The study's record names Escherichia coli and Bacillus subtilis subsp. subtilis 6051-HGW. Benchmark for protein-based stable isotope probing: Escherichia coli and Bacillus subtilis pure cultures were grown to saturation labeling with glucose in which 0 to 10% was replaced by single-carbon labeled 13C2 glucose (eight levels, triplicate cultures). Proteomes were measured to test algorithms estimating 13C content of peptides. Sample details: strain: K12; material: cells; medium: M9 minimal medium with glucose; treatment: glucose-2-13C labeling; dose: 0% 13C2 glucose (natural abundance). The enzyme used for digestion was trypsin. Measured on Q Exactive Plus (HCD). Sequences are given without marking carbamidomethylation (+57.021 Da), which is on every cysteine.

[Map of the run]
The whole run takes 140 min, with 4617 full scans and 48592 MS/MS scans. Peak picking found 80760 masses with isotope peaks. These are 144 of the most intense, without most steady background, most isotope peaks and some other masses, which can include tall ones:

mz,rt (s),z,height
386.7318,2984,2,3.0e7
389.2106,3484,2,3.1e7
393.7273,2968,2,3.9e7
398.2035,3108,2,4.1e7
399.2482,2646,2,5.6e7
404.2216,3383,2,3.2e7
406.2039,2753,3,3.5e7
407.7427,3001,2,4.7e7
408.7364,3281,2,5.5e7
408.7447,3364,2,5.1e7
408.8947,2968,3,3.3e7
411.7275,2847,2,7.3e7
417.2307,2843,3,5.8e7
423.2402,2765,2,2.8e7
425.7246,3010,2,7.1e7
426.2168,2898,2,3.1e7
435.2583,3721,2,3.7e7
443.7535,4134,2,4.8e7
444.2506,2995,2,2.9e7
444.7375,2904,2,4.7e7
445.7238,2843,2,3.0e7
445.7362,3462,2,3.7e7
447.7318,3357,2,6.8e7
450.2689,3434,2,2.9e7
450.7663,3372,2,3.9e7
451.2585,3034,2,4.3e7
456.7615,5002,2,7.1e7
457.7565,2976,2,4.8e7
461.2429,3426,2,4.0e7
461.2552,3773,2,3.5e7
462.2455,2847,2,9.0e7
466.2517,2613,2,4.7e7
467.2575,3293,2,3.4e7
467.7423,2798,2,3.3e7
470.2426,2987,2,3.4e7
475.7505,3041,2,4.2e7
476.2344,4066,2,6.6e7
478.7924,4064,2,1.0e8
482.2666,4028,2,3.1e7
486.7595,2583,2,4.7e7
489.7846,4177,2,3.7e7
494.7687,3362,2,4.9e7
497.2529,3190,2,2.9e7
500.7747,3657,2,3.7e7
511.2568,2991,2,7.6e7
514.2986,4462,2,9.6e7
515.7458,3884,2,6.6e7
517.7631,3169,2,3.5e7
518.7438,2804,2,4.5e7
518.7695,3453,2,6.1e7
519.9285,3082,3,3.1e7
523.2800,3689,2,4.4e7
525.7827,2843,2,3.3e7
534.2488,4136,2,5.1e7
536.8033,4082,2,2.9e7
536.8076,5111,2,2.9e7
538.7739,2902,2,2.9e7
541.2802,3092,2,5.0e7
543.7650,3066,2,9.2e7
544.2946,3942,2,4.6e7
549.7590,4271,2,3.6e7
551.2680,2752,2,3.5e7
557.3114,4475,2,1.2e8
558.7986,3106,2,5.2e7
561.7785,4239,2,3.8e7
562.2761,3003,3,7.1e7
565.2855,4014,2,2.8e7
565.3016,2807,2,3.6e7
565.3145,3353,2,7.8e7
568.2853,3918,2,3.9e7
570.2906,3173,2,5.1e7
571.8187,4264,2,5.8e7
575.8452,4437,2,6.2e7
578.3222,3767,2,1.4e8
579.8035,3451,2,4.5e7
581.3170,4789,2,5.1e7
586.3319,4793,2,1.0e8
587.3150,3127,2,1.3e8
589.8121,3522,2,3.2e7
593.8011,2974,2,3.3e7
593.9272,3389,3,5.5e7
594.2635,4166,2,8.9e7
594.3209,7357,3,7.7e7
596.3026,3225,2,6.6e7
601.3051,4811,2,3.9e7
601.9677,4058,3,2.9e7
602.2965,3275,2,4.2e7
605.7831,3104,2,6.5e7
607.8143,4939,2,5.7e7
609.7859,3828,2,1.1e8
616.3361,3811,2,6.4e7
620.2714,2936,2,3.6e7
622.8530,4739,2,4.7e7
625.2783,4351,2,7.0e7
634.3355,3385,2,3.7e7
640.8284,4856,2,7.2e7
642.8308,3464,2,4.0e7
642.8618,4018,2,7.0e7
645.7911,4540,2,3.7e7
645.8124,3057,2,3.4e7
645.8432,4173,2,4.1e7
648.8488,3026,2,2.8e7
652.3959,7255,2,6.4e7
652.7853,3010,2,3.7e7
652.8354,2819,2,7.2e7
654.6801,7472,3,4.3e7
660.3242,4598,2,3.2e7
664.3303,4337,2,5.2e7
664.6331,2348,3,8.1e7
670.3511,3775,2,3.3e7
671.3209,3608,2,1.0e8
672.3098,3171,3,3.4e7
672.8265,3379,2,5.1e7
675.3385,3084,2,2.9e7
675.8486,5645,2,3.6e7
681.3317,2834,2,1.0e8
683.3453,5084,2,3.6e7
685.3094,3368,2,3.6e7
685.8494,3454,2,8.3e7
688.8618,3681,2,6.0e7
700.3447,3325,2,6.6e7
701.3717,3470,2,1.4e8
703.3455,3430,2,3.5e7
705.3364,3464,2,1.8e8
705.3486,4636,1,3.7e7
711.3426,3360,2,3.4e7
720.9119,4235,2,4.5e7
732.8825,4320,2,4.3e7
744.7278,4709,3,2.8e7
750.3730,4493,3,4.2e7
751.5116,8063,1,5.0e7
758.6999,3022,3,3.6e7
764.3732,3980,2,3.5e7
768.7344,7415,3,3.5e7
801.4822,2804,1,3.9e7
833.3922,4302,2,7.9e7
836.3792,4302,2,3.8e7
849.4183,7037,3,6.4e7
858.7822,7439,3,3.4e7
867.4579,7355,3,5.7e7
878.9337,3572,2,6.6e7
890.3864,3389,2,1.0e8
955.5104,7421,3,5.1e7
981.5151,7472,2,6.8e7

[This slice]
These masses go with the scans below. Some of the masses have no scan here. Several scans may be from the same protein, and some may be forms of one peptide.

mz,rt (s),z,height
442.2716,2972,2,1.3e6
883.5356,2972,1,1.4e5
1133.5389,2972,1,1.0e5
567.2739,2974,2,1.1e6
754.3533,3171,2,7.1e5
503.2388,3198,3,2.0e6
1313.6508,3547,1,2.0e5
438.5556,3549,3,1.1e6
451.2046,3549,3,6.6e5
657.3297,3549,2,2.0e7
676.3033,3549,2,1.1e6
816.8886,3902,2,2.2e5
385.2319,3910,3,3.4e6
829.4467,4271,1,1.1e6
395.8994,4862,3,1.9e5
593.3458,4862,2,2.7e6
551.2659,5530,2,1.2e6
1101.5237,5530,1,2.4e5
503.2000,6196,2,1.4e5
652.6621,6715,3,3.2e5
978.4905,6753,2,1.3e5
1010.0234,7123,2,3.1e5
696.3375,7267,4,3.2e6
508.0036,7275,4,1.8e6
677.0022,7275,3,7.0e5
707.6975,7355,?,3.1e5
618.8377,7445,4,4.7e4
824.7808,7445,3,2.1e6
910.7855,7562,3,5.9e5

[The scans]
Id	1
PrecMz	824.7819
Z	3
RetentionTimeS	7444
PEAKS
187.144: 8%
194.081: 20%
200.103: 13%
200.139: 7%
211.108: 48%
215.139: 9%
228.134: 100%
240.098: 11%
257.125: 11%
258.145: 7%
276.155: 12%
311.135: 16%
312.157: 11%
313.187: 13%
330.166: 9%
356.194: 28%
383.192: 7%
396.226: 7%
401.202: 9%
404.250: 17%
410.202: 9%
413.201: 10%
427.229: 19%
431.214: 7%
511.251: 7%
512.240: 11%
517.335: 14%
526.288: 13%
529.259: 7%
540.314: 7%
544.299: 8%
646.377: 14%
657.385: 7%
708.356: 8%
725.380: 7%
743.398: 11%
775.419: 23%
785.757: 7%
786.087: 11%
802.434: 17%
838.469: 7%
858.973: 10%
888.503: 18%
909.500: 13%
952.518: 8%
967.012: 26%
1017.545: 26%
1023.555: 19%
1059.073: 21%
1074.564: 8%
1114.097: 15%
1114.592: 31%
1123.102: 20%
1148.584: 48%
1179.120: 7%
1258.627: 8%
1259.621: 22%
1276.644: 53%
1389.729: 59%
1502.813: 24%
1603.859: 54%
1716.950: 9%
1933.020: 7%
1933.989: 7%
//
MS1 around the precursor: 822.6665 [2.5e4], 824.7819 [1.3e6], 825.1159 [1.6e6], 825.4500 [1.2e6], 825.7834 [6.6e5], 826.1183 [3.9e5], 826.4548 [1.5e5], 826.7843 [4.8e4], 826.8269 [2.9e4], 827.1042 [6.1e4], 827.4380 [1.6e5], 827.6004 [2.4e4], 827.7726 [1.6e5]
Match: VQQAIDTITLLQMEIEELKEK, 99%
Peak identities: [(276.16, "y2 +EK"), (404.25, "y3 +K"), (517.34, "y4 +L"), (646.38, "y5 +E"), (775.42, "y6 +E"), (888.50, "y7 +I"), (1017.55, "y8 +E"), (1148.58, "y9 +M"), (1276.64, "y10 +Q"), (1389.73, "y11 +L"), (1502.81, "y12 +L"), (1603.86, "y13 +T"), (802.43, "y13²⁺"), (1716.95, "y14 +I"), (858.97, "y14²⁺"), (909.50, "y15²⁺ +T"), (1933.02, "y16 +D"), (967.01, "y16²⁺"), (1023.56, "y17²⁺ +I"), (1059.07, "y18²⁺ +A"), (1123.10, "y19²⁺ +Q"), (228.13, "b2 +VQ"), (356.19, "b3 +Q"), (427.23, "b4 +A"), (540.31, "b5 +I"), (258.15, "y2-H2O"), (1258.63, "y10-H2O"), (1259.62, "y10-NH3"), (743.40, "y12-NH3²⁺"), (1114.10, "y19-H2O²⁺"), (1114.59, "y19-NH3²⁺"), (211.11, "b2-NH3"), (410.20, "b4-NH3"), (952.52, "b9-H2O"), (200.14, "a2"), (187.14, "int TI-CO"), (200.10, "int QA"), (215.14, "int TI"), (257.13, "int QQ"), (312.16, "int IDT-H2O"), (313.19, "int QAI"), (330.17, "int IDT"), (401.20, "int AIDT"), (431.21, "int DTIT")]

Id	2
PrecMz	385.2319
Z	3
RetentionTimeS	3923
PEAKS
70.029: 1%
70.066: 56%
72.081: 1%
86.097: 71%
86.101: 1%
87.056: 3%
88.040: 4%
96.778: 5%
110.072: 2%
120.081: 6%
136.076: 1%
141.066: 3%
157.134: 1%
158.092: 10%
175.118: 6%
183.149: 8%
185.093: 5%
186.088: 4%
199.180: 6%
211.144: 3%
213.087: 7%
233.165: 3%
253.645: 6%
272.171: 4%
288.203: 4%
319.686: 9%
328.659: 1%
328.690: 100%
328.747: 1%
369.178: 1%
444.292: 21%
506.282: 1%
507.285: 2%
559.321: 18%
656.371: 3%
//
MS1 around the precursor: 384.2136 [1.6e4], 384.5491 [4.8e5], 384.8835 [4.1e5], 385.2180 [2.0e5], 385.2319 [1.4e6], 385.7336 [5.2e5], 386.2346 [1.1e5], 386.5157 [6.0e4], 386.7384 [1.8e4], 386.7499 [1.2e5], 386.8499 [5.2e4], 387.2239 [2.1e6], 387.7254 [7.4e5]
Match: GGRVKDLPGVR, 45%
Peak identities: [(175.12, "y1 +R"), (656.37, "y6"), (328.69, "y6²⁺"), (158.09, "y1-NH3"), (319.69, "y6-H2O²⁺"), (87.06, "a2"), (183.15, "int LP-CO"), (211.14, "int LP"), (70.07, "imm(P)"), (72.08, "imm(V)"), (86.10, "imm(L/I)"), (88.04, "imm(D)")]

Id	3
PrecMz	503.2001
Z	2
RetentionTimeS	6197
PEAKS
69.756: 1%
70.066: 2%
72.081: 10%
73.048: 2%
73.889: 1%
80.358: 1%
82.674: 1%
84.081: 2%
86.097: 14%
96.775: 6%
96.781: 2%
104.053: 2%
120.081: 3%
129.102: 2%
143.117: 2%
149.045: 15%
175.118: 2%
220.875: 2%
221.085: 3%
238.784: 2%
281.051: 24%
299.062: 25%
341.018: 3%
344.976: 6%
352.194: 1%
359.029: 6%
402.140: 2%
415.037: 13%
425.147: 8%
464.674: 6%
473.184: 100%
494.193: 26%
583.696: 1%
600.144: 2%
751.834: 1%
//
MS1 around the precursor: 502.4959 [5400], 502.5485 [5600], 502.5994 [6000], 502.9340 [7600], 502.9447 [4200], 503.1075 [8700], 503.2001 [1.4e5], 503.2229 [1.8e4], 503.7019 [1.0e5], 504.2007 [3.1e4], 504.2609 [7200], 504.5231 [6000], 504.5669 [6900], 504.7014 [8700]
Match: no peptide assigned

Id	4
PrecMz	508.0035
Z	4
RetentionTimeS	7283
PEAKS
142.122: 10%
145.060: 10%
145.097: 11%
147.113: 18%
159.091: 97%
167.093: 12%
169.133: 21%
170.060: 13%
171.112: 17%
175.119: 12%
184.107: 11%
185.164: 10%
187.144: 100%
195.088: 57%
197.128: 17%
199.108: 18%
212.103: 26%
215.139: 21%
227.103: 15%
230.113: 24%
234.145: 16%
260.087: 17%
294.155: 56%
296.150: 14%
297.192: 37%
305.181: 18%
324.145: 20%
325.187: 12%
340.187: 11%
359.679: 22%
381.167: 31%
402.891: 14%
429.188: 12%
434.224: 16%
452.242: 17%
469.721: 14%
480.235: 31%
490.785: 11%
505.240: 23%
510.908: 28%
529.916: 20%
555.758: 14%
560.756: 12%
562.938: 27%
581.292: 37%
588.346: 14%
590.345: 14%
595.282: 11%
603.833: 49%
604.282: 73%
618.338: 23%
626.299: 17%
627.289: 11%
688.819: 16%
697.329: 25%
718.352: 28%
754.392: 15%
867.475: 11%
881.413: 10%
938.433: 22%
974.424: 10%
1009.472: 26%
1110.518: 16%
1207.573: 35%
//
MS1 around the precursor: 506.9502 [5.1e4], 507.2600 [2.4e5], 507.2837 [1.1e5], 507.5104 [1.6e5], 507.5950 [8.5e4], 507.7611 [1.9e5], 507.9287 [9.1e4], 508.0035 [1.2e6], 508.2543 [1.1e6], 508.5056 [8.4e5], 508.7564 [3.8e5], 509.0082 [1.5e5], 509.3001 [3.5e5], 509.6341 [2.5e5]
Match: GATIVGHWPTAGYHFEASK, 99%
Peak identities: [(147.11, "y1 +K"), (234.15, "y2 +S"), (305.18, "y3 +A"), (434.22, "y4 +E"), (581.29, "y5 +F"), (718.35, "y6 +H"), (359.68, "y6²⁺"), (881.41, "y7 +Y"), (938.43, "y8 +G"), (469.72, "y8²⁺"), (1009.47, "y9 +A"), (505.24, "y9²⁺"), (1110.52, "y10 +T"), (555.76, "y10²⁺"), (1207.57, "y11 +P"), (697.33, "y12²⁺ +W"), (510.91, "y13³⁺ +H"), (529.92, "y14³⁺ +G"), (562.94, "y15³⁺ +V"), (230.11, "b3 +GAT"), (595.28, "y11-H2O²⁺"), (688.82, "y12-NH3²⁺"), (212.10, "b3-H2O"), (325.19, "b4-H2O"), (618.34, "b7-H2O"), (167.09, "int GH-CO"), (171.11, "int PT-CO"), (187.14, "int TI-CO"), (195.09, "int GH"), (197.13, "int TI-H2O"), (199.11, "int PT"), (215.14, "int TI"), (294.16, "int VGH"), (296.15, "int HW-CO"), (324.15, "int HW"), (381.17, "int GHW"), (429.19, "int AGYH"), (480.24, "int VGHW"), (627.29, "int PTAGYH"), (159.09, "imm(W)")]

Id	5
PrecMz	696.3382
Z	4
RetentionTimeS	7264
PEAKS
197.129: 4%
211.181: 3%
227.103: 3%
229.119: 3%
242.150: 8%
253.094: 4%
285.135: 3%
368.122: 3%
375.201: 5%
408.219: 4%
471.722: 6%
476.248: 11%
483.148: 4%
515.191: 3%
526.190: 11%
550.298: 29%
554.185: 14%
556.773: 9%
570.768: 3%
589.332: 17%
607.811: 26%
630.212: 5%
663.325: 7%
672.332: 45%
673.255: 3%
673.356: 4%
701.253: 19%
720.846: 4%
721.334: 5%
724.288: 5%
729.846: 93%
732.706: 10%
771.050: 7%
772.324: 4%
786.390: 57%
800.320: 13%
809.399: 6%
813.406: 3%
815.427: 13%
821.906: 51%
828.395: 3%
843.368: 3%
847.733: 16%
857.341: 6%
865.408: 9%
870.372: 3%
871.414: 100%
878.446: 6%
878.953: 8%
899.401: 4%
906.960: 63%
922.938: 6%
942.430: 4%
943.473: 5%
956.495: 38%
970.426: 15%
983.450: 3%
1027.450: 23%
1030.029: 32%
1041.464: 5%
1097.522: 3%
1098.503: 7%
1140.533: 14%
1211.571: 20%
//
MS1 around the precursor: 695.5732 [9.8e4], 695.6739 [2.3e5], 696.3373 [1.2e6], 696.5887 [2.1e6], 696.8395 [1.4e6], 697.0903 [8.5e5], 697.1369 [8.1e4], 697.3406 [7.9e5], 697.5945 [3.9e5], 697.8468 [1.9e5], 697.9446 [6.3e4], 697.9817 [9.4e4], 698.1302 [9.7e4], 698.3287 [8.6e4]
Match: GLADDDHFVGLAIDEDRQPELTAER, 99%
Peak identities: [(375.20, "y3 +AER"), (476.25, "y4 +T"), (589.33, "y5 +L"), (815.43, "y7 +PE"), (408.22, "y7²⁺"), (550.30, "y9²⁺ +RQ"), (607.81, "y10²⁺ +D"), (672.33, "y11²⁺ +E"), (729.85, "y12²⁺ +D"), (786.39, "y13²⁺ +I"), (821.91, "y14²⁺ +A"), (878.45, "y15²⁺ +L"), (906.96, "y16²⁺ +G"), (956.50, "y17²⁺ +V"), (1030.03, "y18²⁺ +F"), (732.71, "y19³⁺ +H"), (771.05, "y20³⁺ +D"), (809.40, "y21³⁺ +D"), (847.73, "y22³⁺ +D"), (871.41, "y23³⁺ +A"), (242.15, "b3 +GLA"), (724.29, "b7"), (970.43, "b9 +FV"), (1027.45, "b10 +G"), (1140.53, "b11 +L"), (570.77, "b11²⁺"), (1211.57, "b12 +A"), (663.33, "y11-H2O²⁺"), (720.85, "y12-H2O²⁺"), (721.33, "y12-NH3²⁺"), (942.43, "a9"), (227.10, "int PE"), (229.12, "int ID"), (253.09, "int DH"), (285.14, "int HF"), (368.12, "int DDH"), (483.15, "int DDDH"), (515.19, "int DDHF"), (878.95, "y15²⁺ 13C")]

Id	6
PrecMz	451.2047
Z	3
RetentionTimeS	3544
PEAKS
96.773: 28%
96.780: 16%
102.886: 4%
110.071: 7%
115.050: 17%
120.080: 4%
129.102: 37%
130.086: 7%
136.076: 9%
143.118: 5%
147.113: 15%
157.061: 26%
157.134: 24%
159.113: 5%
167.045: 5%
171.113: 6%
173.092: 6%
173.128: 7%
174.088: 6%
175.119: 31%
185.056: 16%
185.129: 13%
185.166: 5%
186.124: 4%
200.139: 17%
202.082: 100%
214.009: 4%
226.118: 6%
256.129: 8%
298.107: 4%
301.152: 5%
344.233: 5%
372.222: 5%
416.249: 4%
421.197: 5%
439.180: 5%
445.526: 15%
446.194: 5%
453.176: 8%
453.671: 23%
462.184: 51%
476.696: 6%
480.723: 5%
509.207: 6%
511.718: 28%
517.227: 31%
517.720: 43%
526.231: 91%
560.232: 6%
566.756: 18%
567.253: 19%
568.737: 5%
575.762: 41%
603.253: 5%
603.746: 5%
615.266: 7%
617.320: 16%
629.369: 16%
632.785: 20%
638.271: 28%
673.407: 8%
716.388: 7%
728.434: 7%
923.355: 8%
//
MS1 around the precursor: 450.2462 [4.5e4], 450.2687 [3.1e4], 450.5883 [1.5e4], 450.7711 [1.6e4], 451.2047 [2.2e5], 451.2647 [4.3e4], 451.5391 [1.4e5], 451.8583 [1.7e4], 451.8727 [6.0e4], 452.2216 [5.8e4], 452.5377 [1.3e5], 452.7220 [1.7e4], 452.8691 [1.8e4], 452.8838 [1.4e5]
Match: SNVPALEACPQK with a calcium ion in place of two protons (+37.947 Da) (unlocalised), 40%
Peak identities: [(147.11, "y1 +K"), (372.22, "y3 +PQ"), (526.23, "y9²⁺"), (575.76, "y10²⁺ +V"), (632.79, "y11²⁺ +N"), (202.08, "b2 +SN"), (301.15, "b3 +V"), (129.10, "y1-H2O"), (130.09, "y1-NH3"), (517.23, "y9-H2O²⁺"), (517.72, "y9-NH3²⁺"), (566.76, "y10-H2O²⁺"), (567.25, "y10-NH3²⁺"), (185.06, "b2-NH3"), (174.09, "a2"), (445.53, "precursor-NH3³⁺"), (157.13, "int AL-CO"), (185.13, "int AL"), (226.12, "int PQ")]

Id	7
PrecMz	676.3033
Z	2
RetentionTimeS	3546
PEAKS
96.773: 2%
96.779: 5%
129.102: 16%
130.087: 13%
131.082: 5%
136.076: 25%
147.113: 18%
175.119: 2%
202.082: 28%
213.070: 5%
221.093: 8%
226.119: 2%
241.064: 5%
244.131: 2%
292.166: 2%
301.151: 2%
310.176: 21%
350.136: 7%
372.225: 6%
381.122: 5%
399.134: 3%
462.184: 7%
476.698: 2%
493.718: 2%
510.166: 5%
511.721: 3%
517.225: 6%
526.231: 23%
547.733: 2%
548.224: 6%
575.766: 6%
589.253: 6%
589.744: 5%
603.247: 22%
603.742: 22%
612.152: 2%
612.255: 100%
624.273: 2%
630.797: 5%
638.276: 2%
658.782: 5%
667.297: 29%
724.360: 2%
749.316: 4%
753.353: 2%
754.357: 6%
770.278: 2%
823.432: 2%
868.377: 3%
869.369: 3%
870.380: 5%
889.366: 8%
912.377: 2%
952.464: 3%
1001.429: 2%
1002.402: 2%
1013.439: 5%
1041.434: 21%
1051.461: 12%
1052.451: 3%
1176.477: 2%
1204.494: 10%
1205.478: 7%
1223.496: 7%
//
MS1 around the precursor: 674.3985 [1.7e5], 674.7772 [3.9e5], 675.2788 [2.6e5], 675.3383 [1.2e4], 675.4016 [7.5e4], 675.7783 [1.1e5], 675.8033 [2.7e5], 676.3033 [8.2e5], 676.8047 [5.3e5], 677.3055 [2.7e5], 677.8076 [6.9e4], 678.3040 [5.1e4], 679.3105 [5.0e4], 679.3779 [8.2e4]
Match: SNVPALEACPQK with a calcium ion in place of two protons (+37.947 Da); the site is not settled, 90%
Peak identities: [(147.11, "y1 +K"), (372.23, "y3 +PQ"), (770.28, "y6 +E[Cation:Ca]AC"), (1051.46, "y9 +PAL"), (526.23, "y9²⁺"), (575.77, "y10²⁺ +V"), (202.08, "b2 +SN"), (301.15, "b3 +V"), (749.32, "b7"), (129.10, "y1-H2O"), (130.09, "y1-NH3"), (517.23, "y9-H2O²⁺"), (624.27, "y11-NH3²⁺"), (667.30, "precursor-H2O²⁺")]

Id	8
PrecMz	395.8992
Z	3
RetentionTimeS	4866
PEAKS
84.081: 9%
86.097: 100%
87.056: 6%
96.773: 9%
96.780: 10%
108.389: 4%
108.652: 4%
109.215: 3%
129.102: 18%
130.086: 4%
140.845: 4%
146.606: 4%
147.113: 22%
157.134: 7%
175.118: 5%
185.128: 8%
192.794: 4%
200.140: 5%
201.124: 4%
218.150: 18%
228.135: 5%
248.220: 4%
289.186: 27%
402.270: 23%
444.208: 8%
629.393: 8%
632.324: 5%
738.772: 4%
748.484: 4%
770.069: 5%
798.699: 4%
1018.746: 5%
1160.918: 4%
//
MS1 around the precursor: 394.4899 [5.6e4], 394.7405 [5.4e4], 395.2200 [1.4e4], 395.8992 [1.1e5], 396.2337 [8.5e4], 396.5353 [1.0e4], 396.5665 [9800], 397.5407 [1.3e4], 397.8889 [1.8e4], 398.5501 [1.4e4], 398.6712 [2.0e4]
Match: LADSGLNIIAAK, 99%
Peak identities: [(147.11, "y1 +K"), (218.15, "y2 +A"), (289.19, "y3 +A"), (402.27, "y4 +I"), (629.39, "y6 +NI"), (185.13, "b2 +LA"), (444.21, "b5 +DSG"), (129.10, "y1-H2O"), (130.09, "y1-NH3"), (200.14, "y2-H2O"), (201.12, "y2-NH3"), (157.13, "a2"), (228.14, "int LN"), (84.08, "imm(K-NH3)"), (86.10, "imm(L/I)"), (87.06, "imm(N)")]

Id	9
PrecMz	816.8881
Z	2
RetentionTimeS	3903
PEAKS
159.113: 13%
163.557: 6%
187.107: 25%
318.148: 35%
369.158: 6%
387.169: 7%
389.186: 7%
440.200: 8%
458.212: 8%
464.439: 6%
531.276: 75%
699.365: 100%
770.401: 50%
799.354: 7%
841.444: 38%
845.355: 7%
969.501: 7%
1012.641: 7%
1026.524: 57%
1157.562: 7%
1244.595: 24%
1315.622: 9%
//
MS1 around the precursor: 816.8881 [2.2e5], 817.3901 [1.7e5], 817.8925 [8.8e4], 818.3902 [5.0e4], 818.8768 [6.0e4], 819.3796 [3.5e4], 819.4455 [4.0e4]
Match: SVMASMGQAAPAPSEAK, 99%
Peak identities: [(531.28, "y5"), (699.37, "y7 +PA"), (770.40, "y8 +A"), (841.44, "y9 +A"), (969.50, "y10 +Q"), (1026.52, "y11 +G"), (1157.56, "y12 +M"), (1244.60, "y13 +S"), (1315.62, "y14 +A"), (187.11, "b2 +SV"), (318.15, "b3 +M"), (389.19, "b4 +A"), (458.21, "b5-H2O"), (845.36, "b9-H2O"), (159.11, "a2")]

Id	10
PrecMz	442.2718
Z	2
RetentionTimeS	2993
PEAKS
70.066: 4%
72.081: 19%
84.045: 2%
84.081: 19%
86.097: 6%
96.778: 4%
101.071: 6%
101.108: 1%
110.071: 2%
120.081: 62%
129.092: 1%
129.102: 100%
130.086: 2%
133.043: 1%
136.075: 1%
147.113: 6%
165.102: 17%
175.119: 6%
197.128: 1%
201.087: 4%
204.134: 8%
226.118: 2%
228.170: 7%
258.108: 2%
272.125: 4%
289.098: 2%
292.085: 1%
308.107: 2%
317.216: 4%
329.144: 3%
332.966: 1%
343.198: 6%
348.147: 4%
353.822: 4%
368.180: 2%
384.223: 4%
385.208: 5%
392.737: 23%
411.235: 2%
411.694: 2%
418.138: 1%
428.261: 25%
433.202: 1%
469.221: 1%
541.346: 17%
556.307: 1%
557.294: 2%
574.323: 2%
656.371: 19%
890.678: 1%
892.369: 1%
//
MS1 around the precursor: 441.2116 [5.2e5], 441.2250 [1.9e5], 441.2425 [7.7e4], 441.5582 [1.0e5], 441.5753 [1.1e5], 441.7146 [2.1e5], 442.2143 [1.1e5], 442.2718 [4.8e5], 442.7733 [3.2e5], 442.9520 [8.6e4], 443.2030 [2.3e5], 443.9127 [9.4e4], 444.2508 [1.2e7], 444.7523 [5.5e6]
Match: VKDLPGVR, 98%
Peak identities: [(175.12, "y1 +R"), (428.26, "y4 +PGV"), (541.35, "y5 +L"), (656.37, "y6 +D"), (392.74, "y7²⁺ +K"), (228.17, "b2 +VK"), (343.20, "b3 +D"), (411.24, "y4-NH3"), (384.22, "y7-NH3²⁺"), (70.07, "imm(P)"), (72.08, "imm(V)"), (84.08, "imm(K-NH3)"), (86.10, "imm(L/I)"), (101.11, "imm(K)")]

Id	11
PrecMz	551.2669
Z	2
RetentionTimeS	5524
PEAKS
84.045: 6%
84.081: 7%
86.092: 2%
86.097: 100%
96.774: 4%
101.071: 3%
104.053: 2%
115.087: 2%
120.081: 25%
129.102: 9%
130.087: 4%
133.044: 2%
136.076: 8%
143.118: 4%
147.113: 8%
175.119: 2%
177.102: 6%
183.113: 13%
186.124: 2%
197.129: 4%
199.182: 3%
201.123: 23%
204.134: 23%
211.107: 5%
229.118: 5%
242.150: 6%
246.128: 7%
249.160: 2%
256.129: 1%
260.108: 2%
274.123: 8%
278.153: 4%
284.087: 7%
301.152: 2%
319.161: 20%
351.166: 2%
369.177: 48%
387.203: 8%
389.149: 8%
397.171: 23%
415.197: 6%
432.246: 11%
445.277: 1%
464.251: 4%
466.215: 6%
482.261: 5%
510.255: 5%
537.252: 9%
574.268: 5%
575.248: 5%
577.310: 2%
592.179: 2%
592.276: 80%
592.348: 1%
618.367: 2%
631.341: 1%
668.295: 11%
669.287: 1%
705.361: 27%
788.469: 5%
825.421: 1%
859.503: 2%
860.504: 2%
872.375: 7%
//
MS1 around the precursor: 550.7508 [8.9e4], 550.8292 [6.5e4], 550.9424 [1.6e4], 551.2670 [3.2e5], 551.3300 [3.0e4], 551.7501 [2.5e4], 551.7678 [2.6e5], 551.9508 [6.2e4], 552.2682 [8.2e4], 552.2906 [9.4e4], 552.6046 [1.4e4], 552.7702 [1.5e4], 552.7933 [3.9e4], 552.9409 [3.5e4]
Match: [Gln->pyro-Glu]-QGDLICLDGK, 99%
Peak identities: [(147.11, "y1 +K"), (204.13, "y2 +G"), (319.16, "y3 +D"), (432.25, "y4 +L"), (592.28, "y5 +C"), (705.36, "y6 +I"), (284.09, "b3 +[Gln->pyro-Glu]-QGD"), (397.17, "b4 +L"), (510.26, "b5 +I"), (129.10, "y1-H2O"), (130.09, "y1-NH3"), (186.12, "y2-H2O"), (301.15, "y3-H2O"), (574.27, "y5-H2O"), (575.25, "y5-NH3"), (84.05, "a1"), (369.18, "a4"), (482.26, "a5"), (201.12, "int DL-CO"), (229.12, "int DL"), (246.13, "int IC-CO"), (274.12, "int IC"), (387.20, "int LIC"), (389.15, "int CLD"), (84.08, "imm(K-NH3)"), (86.10, "imm(L/I)"), (101.07, "imm(Q)"), (133.04, "imm(C(cam))")]

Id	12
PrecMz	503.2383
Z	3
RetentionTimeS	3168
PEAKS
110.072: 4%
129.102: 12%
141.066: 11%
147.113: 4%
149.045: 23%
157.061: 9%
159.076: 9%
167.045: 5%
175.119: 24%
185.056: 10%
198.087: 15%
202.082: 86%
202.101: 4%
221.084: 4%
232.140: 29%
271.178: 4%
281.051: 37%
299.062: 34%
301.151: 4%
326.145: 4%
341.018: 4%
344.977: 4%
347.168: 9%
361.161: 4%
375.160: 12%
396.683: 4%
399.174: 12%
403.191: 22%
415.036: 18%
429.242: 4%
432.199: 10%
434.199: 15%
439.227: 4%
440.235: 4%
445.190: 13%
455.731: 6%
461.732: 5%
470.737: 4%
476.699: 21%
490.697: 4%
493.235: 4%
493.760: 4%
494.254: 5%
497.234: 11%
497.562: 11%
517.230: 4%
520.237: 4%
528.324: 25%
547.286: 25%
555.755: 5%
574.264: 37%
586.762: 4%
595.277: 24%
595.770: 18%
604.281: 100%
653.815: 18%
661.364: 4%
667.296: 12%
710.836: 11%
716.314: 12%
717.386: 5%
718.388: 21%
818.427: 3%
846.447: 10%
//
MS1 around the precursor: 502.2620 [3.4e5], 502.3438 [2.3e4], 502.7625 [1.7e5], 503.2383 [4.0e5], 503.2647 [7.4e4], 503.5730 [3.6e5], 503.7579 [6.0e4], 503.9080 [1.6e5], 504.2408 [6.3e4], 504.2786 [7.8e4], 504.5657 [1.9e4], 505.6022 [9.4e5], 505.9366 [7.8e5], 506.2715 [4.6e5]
Compared with scan 7, this peptide measures about 156.10 Da heavier. The peaks in common include scan 7's b2 and b3. Moved by the same mass, divided by the ion's charge: that scan's y3 to 528.32 (y4 here), y9²⁺ to 604.28 (y10²⁺ here), y10²⁺ to 653.82 (y11²⁺ here).
Match: SNVPALEACPQKR plus a calcium ion in place of two protons (+37.947 Da), site not determined, 90%
Peak identities: [(175.12, "y1 +R"), (528.32, "y4 +PQK"), (520.24, "y8²⁺"), (555.76, "y9²⁺ +A"), (604.28, "y10²⁺ +P"), (403.19, "y10³⁺"), (653.82, "y11²⁺ +V"), (710.84, "y12²⁺ +N"), (202.08, "b2 +SN"), (301.15, "b3 +V"), (667.30, "b12²⁺"), (595.28, "y10-H2O²⁺"), (595.77, "y10-NH3²⁺"), (185.06, "b2-NH3"), (497.23, "precursor-H2O³⁺"), (497.56, "precursor-NH3³⁺")]

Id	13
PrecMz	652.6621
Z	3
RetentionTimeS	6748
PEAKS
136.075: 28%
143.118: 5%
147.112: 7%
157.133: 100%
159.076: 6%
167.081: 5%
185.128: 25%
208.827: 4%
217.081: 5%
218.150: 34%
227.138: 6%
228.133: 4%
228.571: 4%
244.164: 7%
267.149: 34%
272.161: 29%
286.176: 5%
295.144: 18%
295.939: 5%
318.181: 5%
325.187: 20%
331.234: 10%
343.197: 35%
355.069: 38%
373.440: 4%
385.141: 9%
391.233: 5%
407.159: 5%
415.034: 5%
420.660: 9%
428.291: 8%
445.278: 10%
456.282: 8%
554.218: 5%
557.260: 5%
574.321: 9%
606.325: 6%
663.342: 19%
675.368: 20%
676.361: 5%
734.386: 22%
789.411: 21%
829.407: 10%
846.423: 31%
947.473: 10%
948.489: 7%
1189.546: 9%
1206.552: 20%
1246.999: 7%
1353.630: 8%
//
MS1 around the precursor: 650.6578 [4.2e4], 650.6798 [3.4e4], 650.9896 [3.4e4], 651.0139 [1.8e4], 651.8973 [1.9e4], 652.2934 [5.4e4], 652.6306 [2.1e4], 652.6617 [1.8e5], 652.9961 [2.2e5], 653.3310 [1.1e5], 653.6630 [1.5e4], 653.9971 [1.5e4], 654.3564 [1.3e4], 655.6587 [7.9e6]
Match: AITGIFFGSDTGNTENIAK, 99%
Peak identities: [(147.11, "y1 +K"), (218.15, "y2 +A"), (331.23, "y3 +I"), (445.28, "y4 +N"), (574.32, "y5 +E"), (675.37, "y6 +T"), (789.41, "y7 +N"), (846.42, "y8 +G"), (947.47, "y9 +T"), (1206.55, "y12 +GSD"), (1353.63, "y13 +F"), (185.13, "b2 +AI"), (286.18, "b3 +T"), (343.20, "b4 +G"), (456.28, "b5 +I"), (829.41, "y8-NH3"), (1189.55, "y12-NH3"), (325.19, "b4-H2O"), (157.13, "a2"), (159.08, "int TG"), (217.08, "int DT"), (228.13, "int NI"), (267.15, "int FF-CO"), (272.16, "int ITG"), (295.14, "int FF"), (318.18, "int GIF"), (407.16, "int FGSD")]

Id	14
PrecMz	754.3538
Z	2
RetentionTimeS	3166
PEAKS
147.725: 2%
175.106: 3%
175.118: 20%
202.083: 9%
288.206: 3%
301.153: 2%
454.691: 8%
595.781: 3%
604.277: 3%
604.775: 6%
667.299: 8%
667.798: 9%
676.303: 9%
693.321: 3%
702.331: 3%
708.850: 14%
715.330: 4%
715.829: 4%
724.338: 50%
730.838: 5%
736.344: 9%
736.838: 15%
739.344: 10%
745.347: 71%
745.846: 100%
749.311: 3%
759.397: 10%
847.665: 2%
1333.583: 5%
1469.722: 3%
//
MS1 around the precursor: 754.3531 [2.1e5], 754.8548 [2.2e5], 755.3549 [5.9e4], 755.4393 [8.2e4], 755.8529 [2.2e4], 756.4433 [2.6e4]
Same neutral mass and time as scan 12, whose b2, b3, b12²⁺ and y10²⁺ recur. So this is probably the same peptide, though this scan can't settle it alone.
Match: unknown

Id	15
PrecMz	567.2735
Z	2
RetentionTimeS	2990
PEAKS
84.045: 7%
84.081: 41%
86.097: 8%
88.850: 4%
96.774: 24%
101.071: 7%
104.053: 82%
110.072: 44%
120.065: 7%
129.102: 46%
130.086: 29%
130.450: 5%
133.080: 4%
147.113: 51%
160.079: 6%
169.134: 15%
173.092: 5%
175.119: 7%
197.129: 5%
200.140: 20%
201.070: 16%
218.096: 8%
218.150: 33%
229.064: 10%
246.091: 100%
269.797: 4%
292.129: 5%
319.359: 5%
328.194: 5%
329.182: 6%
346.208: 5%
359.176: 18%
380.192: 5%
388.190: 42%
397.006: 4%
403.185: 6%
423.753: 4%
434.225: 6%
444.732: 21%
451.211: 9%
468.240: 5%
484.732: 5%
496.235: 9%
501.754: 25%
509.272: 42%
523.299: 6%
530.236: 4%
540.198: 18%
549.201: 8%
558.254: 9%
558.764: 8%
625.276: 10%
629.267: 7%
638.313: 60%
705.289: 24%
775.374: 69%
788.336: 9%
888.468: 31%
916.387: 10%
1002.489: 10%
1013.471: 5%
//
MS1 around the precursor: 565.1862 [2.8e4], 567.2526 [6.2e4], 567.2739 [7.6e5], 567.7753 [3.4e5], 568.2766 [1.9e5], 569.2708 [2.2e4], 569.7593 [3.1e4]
Match: MNLHEYQAK, 99%
Peak identities: [(147.11, "y1 +K"), (218.15, "y2 +A"), (346.21, "y3 +Q"), (509.27, "y4 +Y"), (638.31, "y5 +E"), (775.37, "y6 +H"), (388.19, "y6²⁺"), (444.73, "y7²⁺ +L"), (501.75, "y8²⁺ +N"), (246.09, "b2 +MN"), (359.18, "b3 +L"), (496.24, "b4 +H"), (625.28, "b5 +E"), (788.34, "b6 +Y"), (129.10, "y1-H2O"), (130.09, "y1-NH3"), (200.14, "y2-H2O"), (329.18, "y3-NH3"), (229.06, "b2-NH3"), (218.10, "a2"), (468.24, "a4"), (558.76, "precursor-NH3²⁺"), (292.13, "int YQ"), (380.19, "int LHE"), (84.05, "imm(E-H2O)"), (84.08, "imm(K-NH3)"), (86.10, "imm(L/I)"), (101.07, "imm(Q)"), (104.05, "imm(M)"), (110.07, "imm(H)")]

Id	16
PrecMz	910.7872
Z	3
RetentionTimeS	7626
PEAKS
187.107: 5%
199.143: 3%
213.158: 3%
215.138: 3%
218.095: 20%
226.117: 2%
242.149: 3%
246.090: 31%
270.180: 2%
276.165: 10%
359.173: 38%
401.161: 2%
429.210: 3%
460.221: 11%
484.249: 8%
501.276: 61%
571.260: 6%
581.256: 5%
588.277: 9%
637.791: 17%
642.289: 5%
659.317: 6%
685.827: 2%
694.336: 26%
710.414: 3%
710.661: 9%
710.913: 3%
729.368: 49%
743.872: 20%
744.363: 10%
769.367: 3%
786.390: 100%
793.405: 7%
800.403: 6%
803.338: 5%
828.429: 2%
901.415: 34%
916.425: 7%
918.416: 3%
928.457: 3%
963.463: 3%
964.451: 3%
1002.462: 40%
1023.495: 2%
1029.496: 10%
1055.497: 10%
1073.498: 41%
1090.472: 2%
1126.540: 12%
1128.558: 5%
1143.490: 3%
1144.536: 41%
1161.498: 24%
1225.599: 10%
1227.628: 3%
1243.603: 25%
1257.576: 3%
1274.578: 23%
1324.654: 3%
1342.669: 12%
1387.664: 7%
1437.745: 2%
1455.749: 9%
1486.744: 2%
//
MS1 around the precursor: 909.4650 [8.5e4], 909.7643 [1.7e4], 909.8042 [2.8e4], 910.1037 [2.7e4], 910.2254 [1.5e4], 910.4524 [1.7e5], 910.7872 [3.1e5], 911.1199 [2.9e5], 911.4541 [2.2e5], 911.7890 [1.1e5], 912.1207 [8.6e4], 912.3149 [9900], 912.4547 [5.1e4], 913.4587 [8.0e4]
Match: unknown

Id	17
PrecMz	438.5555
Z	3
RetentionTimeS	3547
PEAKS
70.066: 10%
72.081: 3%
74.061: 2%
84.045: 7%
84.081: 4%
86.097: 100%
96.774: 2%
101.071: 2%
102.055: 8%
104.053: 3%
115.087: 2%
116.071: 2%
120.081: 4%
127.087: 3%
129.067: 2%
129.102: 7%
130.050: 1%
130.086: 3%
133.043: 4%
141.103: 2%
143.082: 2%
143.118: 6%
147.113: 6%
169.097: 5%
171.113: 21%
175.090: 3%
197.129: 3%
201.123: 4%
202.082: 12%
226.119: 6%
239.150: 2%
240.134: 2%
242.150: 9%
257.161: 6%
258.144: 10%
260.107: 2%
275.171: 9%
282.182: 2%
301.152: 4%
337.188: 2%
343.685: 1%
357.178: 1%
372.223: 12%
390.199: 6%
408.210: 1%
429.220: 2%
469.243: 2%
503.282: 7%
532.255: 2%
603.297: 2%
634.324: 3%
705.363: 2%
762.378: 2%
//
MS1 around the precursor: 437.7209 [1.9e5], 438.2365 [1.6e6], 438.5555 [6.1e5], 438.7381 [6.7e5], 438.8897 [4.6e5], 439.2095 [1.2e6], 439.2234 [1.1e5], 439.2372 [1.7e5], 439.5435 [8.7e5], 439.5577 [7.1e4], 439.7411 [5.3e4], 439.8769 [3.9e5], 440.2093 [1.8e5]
Relative to scan 7, this peptide measures about 37.95 Da lighter. Shared peaks include that scan's b2, b3, y1 and y3.
Match: SNVPALEACPQK, 99%
Peak identities: [(147.11, "y1 +K"), (74.06, "y1²⁺"), (275.17, "y2 +Q"), (372.22, "y3 +P"), (532.26, "y4 +C"), (603.30, "y5 +A"), (202.08, "b2 +SN"), (301.15, "b3 +V"), (469.24, "b5 +PA"), (129.10, "y1-H2O"), (130.09, "y1-NH3"), (257.16, "y2-H2O"), (258.14, "y2-NH3"), (141.10, "int PA-CO"), (169.10, "int PA"), (197.13, "int VP"), (226.12, "int PQ"), (282.18, "int PAL"), (70.07, "imm(P)"), (72.08, "imm(V)"), (84.05, "imm(E-H2O)"), (84.08, "imm(K-NH3)"), (86.10, "imm(L/I)"), (101.07, "imm(Q)"), (102.06, "imm(E)"), (133.04, "imm(C(cam))")]
Looks chimeric with: LGAMLDQK (2+), giving b2 171.11, b3 242.15, y3 390.20, y4 503.28, y5 634.32, y6 705.36, y7 762.38

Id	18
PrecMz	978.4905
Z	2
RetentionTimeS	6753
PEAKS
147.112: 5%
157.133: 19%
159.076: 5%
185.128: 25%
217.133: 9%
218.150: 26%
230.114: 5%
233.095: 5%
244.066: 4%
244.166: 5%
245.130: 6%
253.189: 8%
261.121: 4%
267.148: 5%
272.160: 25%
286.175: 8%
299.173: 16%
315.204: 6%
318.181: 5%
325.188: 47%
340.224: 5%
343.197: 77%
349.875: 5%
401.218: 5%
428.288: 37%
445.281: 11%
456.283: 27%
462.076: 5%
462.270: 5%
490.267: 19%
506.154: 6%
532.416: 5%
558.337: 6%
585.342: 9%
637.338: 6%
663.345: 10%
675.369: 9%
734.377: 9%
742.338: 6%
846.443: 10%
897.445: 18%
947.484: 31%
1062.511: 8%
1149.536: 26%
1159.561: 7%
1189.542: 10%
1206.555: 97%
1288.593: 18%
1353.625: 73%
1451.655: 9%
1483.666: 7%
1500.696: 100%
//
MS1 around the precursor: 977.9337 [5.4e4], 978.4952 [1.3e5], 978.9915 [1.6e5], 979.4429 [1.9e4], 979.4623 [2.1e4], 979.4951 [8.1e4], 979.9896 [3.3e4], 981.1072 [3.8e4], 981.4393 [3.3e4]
Same neutral mass as scan 13, at another charge and at about the same time. The peaks in common include that scan's y1, y2, y4, y6, y8, y9, y12 and y13.
Match: AITGIFFGSDTGNTENIAK, 99%
Peak identities: [(147.11, "y1 +K"), (218.15, "y2 +A"), (445.28, "y4 +NI"), (675.37, "y6 +TE"), (846.44, "y8 +GN"), (947.48, "y9 +T"), (1062.51, "y10 +D"), (1149.54, "y11 +S"), (1206.56, "y12 +G"), (1353.63, "y13 +F"), (1500.70, "y14 +F"), (185.13, "b2 +AI"), (286.18, "b3 +T"), (343.20, "b4 +G"), (456.28, "b5 +I"), (1189.54, "y12-NH3"), (1483.67, "y14-NH3"), (742.34, "y14-NH3²⁺"), (325.19, "b4-H2O"), (585.34, "b6-H2O"), (157.13, "a2"), (315.20, "a4"), (428.29, "a5"), (159.08, "int TG"), (272.16, "int ITG"), (299.17, "int NIA"), (318.18, "int GIF")]

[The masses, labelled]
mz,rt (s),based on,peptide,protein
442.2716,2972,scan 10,VKDLPGVR,rpsL
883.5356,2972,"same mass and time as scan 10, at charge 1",VKDLPGVR,rpsL
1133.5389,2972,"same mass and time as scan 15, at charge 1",MNLHEYQAK,sucC
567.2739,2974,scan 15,MNLHEYQAK,sucC
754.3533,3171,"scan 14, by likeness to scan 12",SNVPALEACPQKR with a calcium ion in place of two protons (+37.947 Da) (unlocalised),rpsL
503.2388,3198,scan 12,"SNVPALEACPQKR, carrying a calcium ion in place of two protons (+37.947 Da) at an undetermined site",rpsL
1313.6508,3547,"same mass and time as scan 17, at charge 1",SNVPALEACPQK,rpsL
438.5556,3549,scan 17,SNVPALEACPQK,rpsL
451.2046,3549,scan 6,SNVPALEACPQK + a calcium ion in place of two protons (+37.947 Da) (site open) (only a guess),"rpsL, if the peptide is right"
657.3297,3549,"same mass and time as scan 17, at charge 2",SNVPALEACPQK,rpsL
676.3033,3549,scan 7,SNVPALEACPQK + a calcium ion in place of two protons (+37.947 Da) (site open),rpsL
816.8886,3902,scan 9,SVMASMGQAAPAPSEAK,eutC
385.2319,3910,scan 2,GGRVKDLPGVR (only a guess),"rpsL, if the peptide is right"
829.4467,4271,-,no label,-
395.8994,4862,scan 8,LADSGLNIIAAK,sucC
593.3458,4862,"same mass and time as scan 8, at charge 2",LADSGLNIIAAK,sucC
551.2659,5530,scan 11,[Gln->pyro-Glu]-QGDLICLDGK,sucC
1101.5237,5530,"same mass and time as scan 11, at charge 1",[Gln->pyro-Glu]-QGDLICLDGK,sucC
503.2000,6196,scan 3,no label,-
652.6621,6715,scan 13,AITGIFFGSDTGNTENIAK,fldA
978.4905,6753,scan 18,AITGIFFGSDTGNTENIAK,fldA
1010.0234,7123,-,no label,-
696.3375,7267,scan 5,GLADDDHFVGLAIDEDRQPELTAER,fldA
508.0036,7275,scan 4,GATIVGHWPTAGYHFEASK,fldA
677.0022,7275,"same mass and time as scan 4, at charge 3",GATIVGHWPTAGYHFEASK,fldA
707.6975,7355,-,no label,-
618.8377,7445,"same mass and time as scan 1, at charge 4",VQQAIDTITLLQMEIEELKEK,zapB
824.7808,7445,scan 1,VQQAIDTITLLQMEIEELKEK,zapB
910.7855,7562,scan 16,no label,-

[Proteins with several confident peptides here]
- Scans 4, 5, 13 and 18: 3 peptides of Flavodoxin 1 (fldA, P61951). These scans cover residues 2-20 and 113-156 of its 176 residues.
- Scans 7, 10, 12 and 17: 3 peptides of Small ribosomal subunit protein uS12 (rpsL, P0A7S5). These scans cover residues 19-31 and 87-94 of its 124 residues. Scans 2 and 6 may belong here too.
- Scans 8, 11 and 15: 3 peptides of Succinate--CoA ligase [ADP-forming] subunit beta (sucC, P0A838). These scans cover residues 1-9, 206-215 and 361-372 of its 388 residues.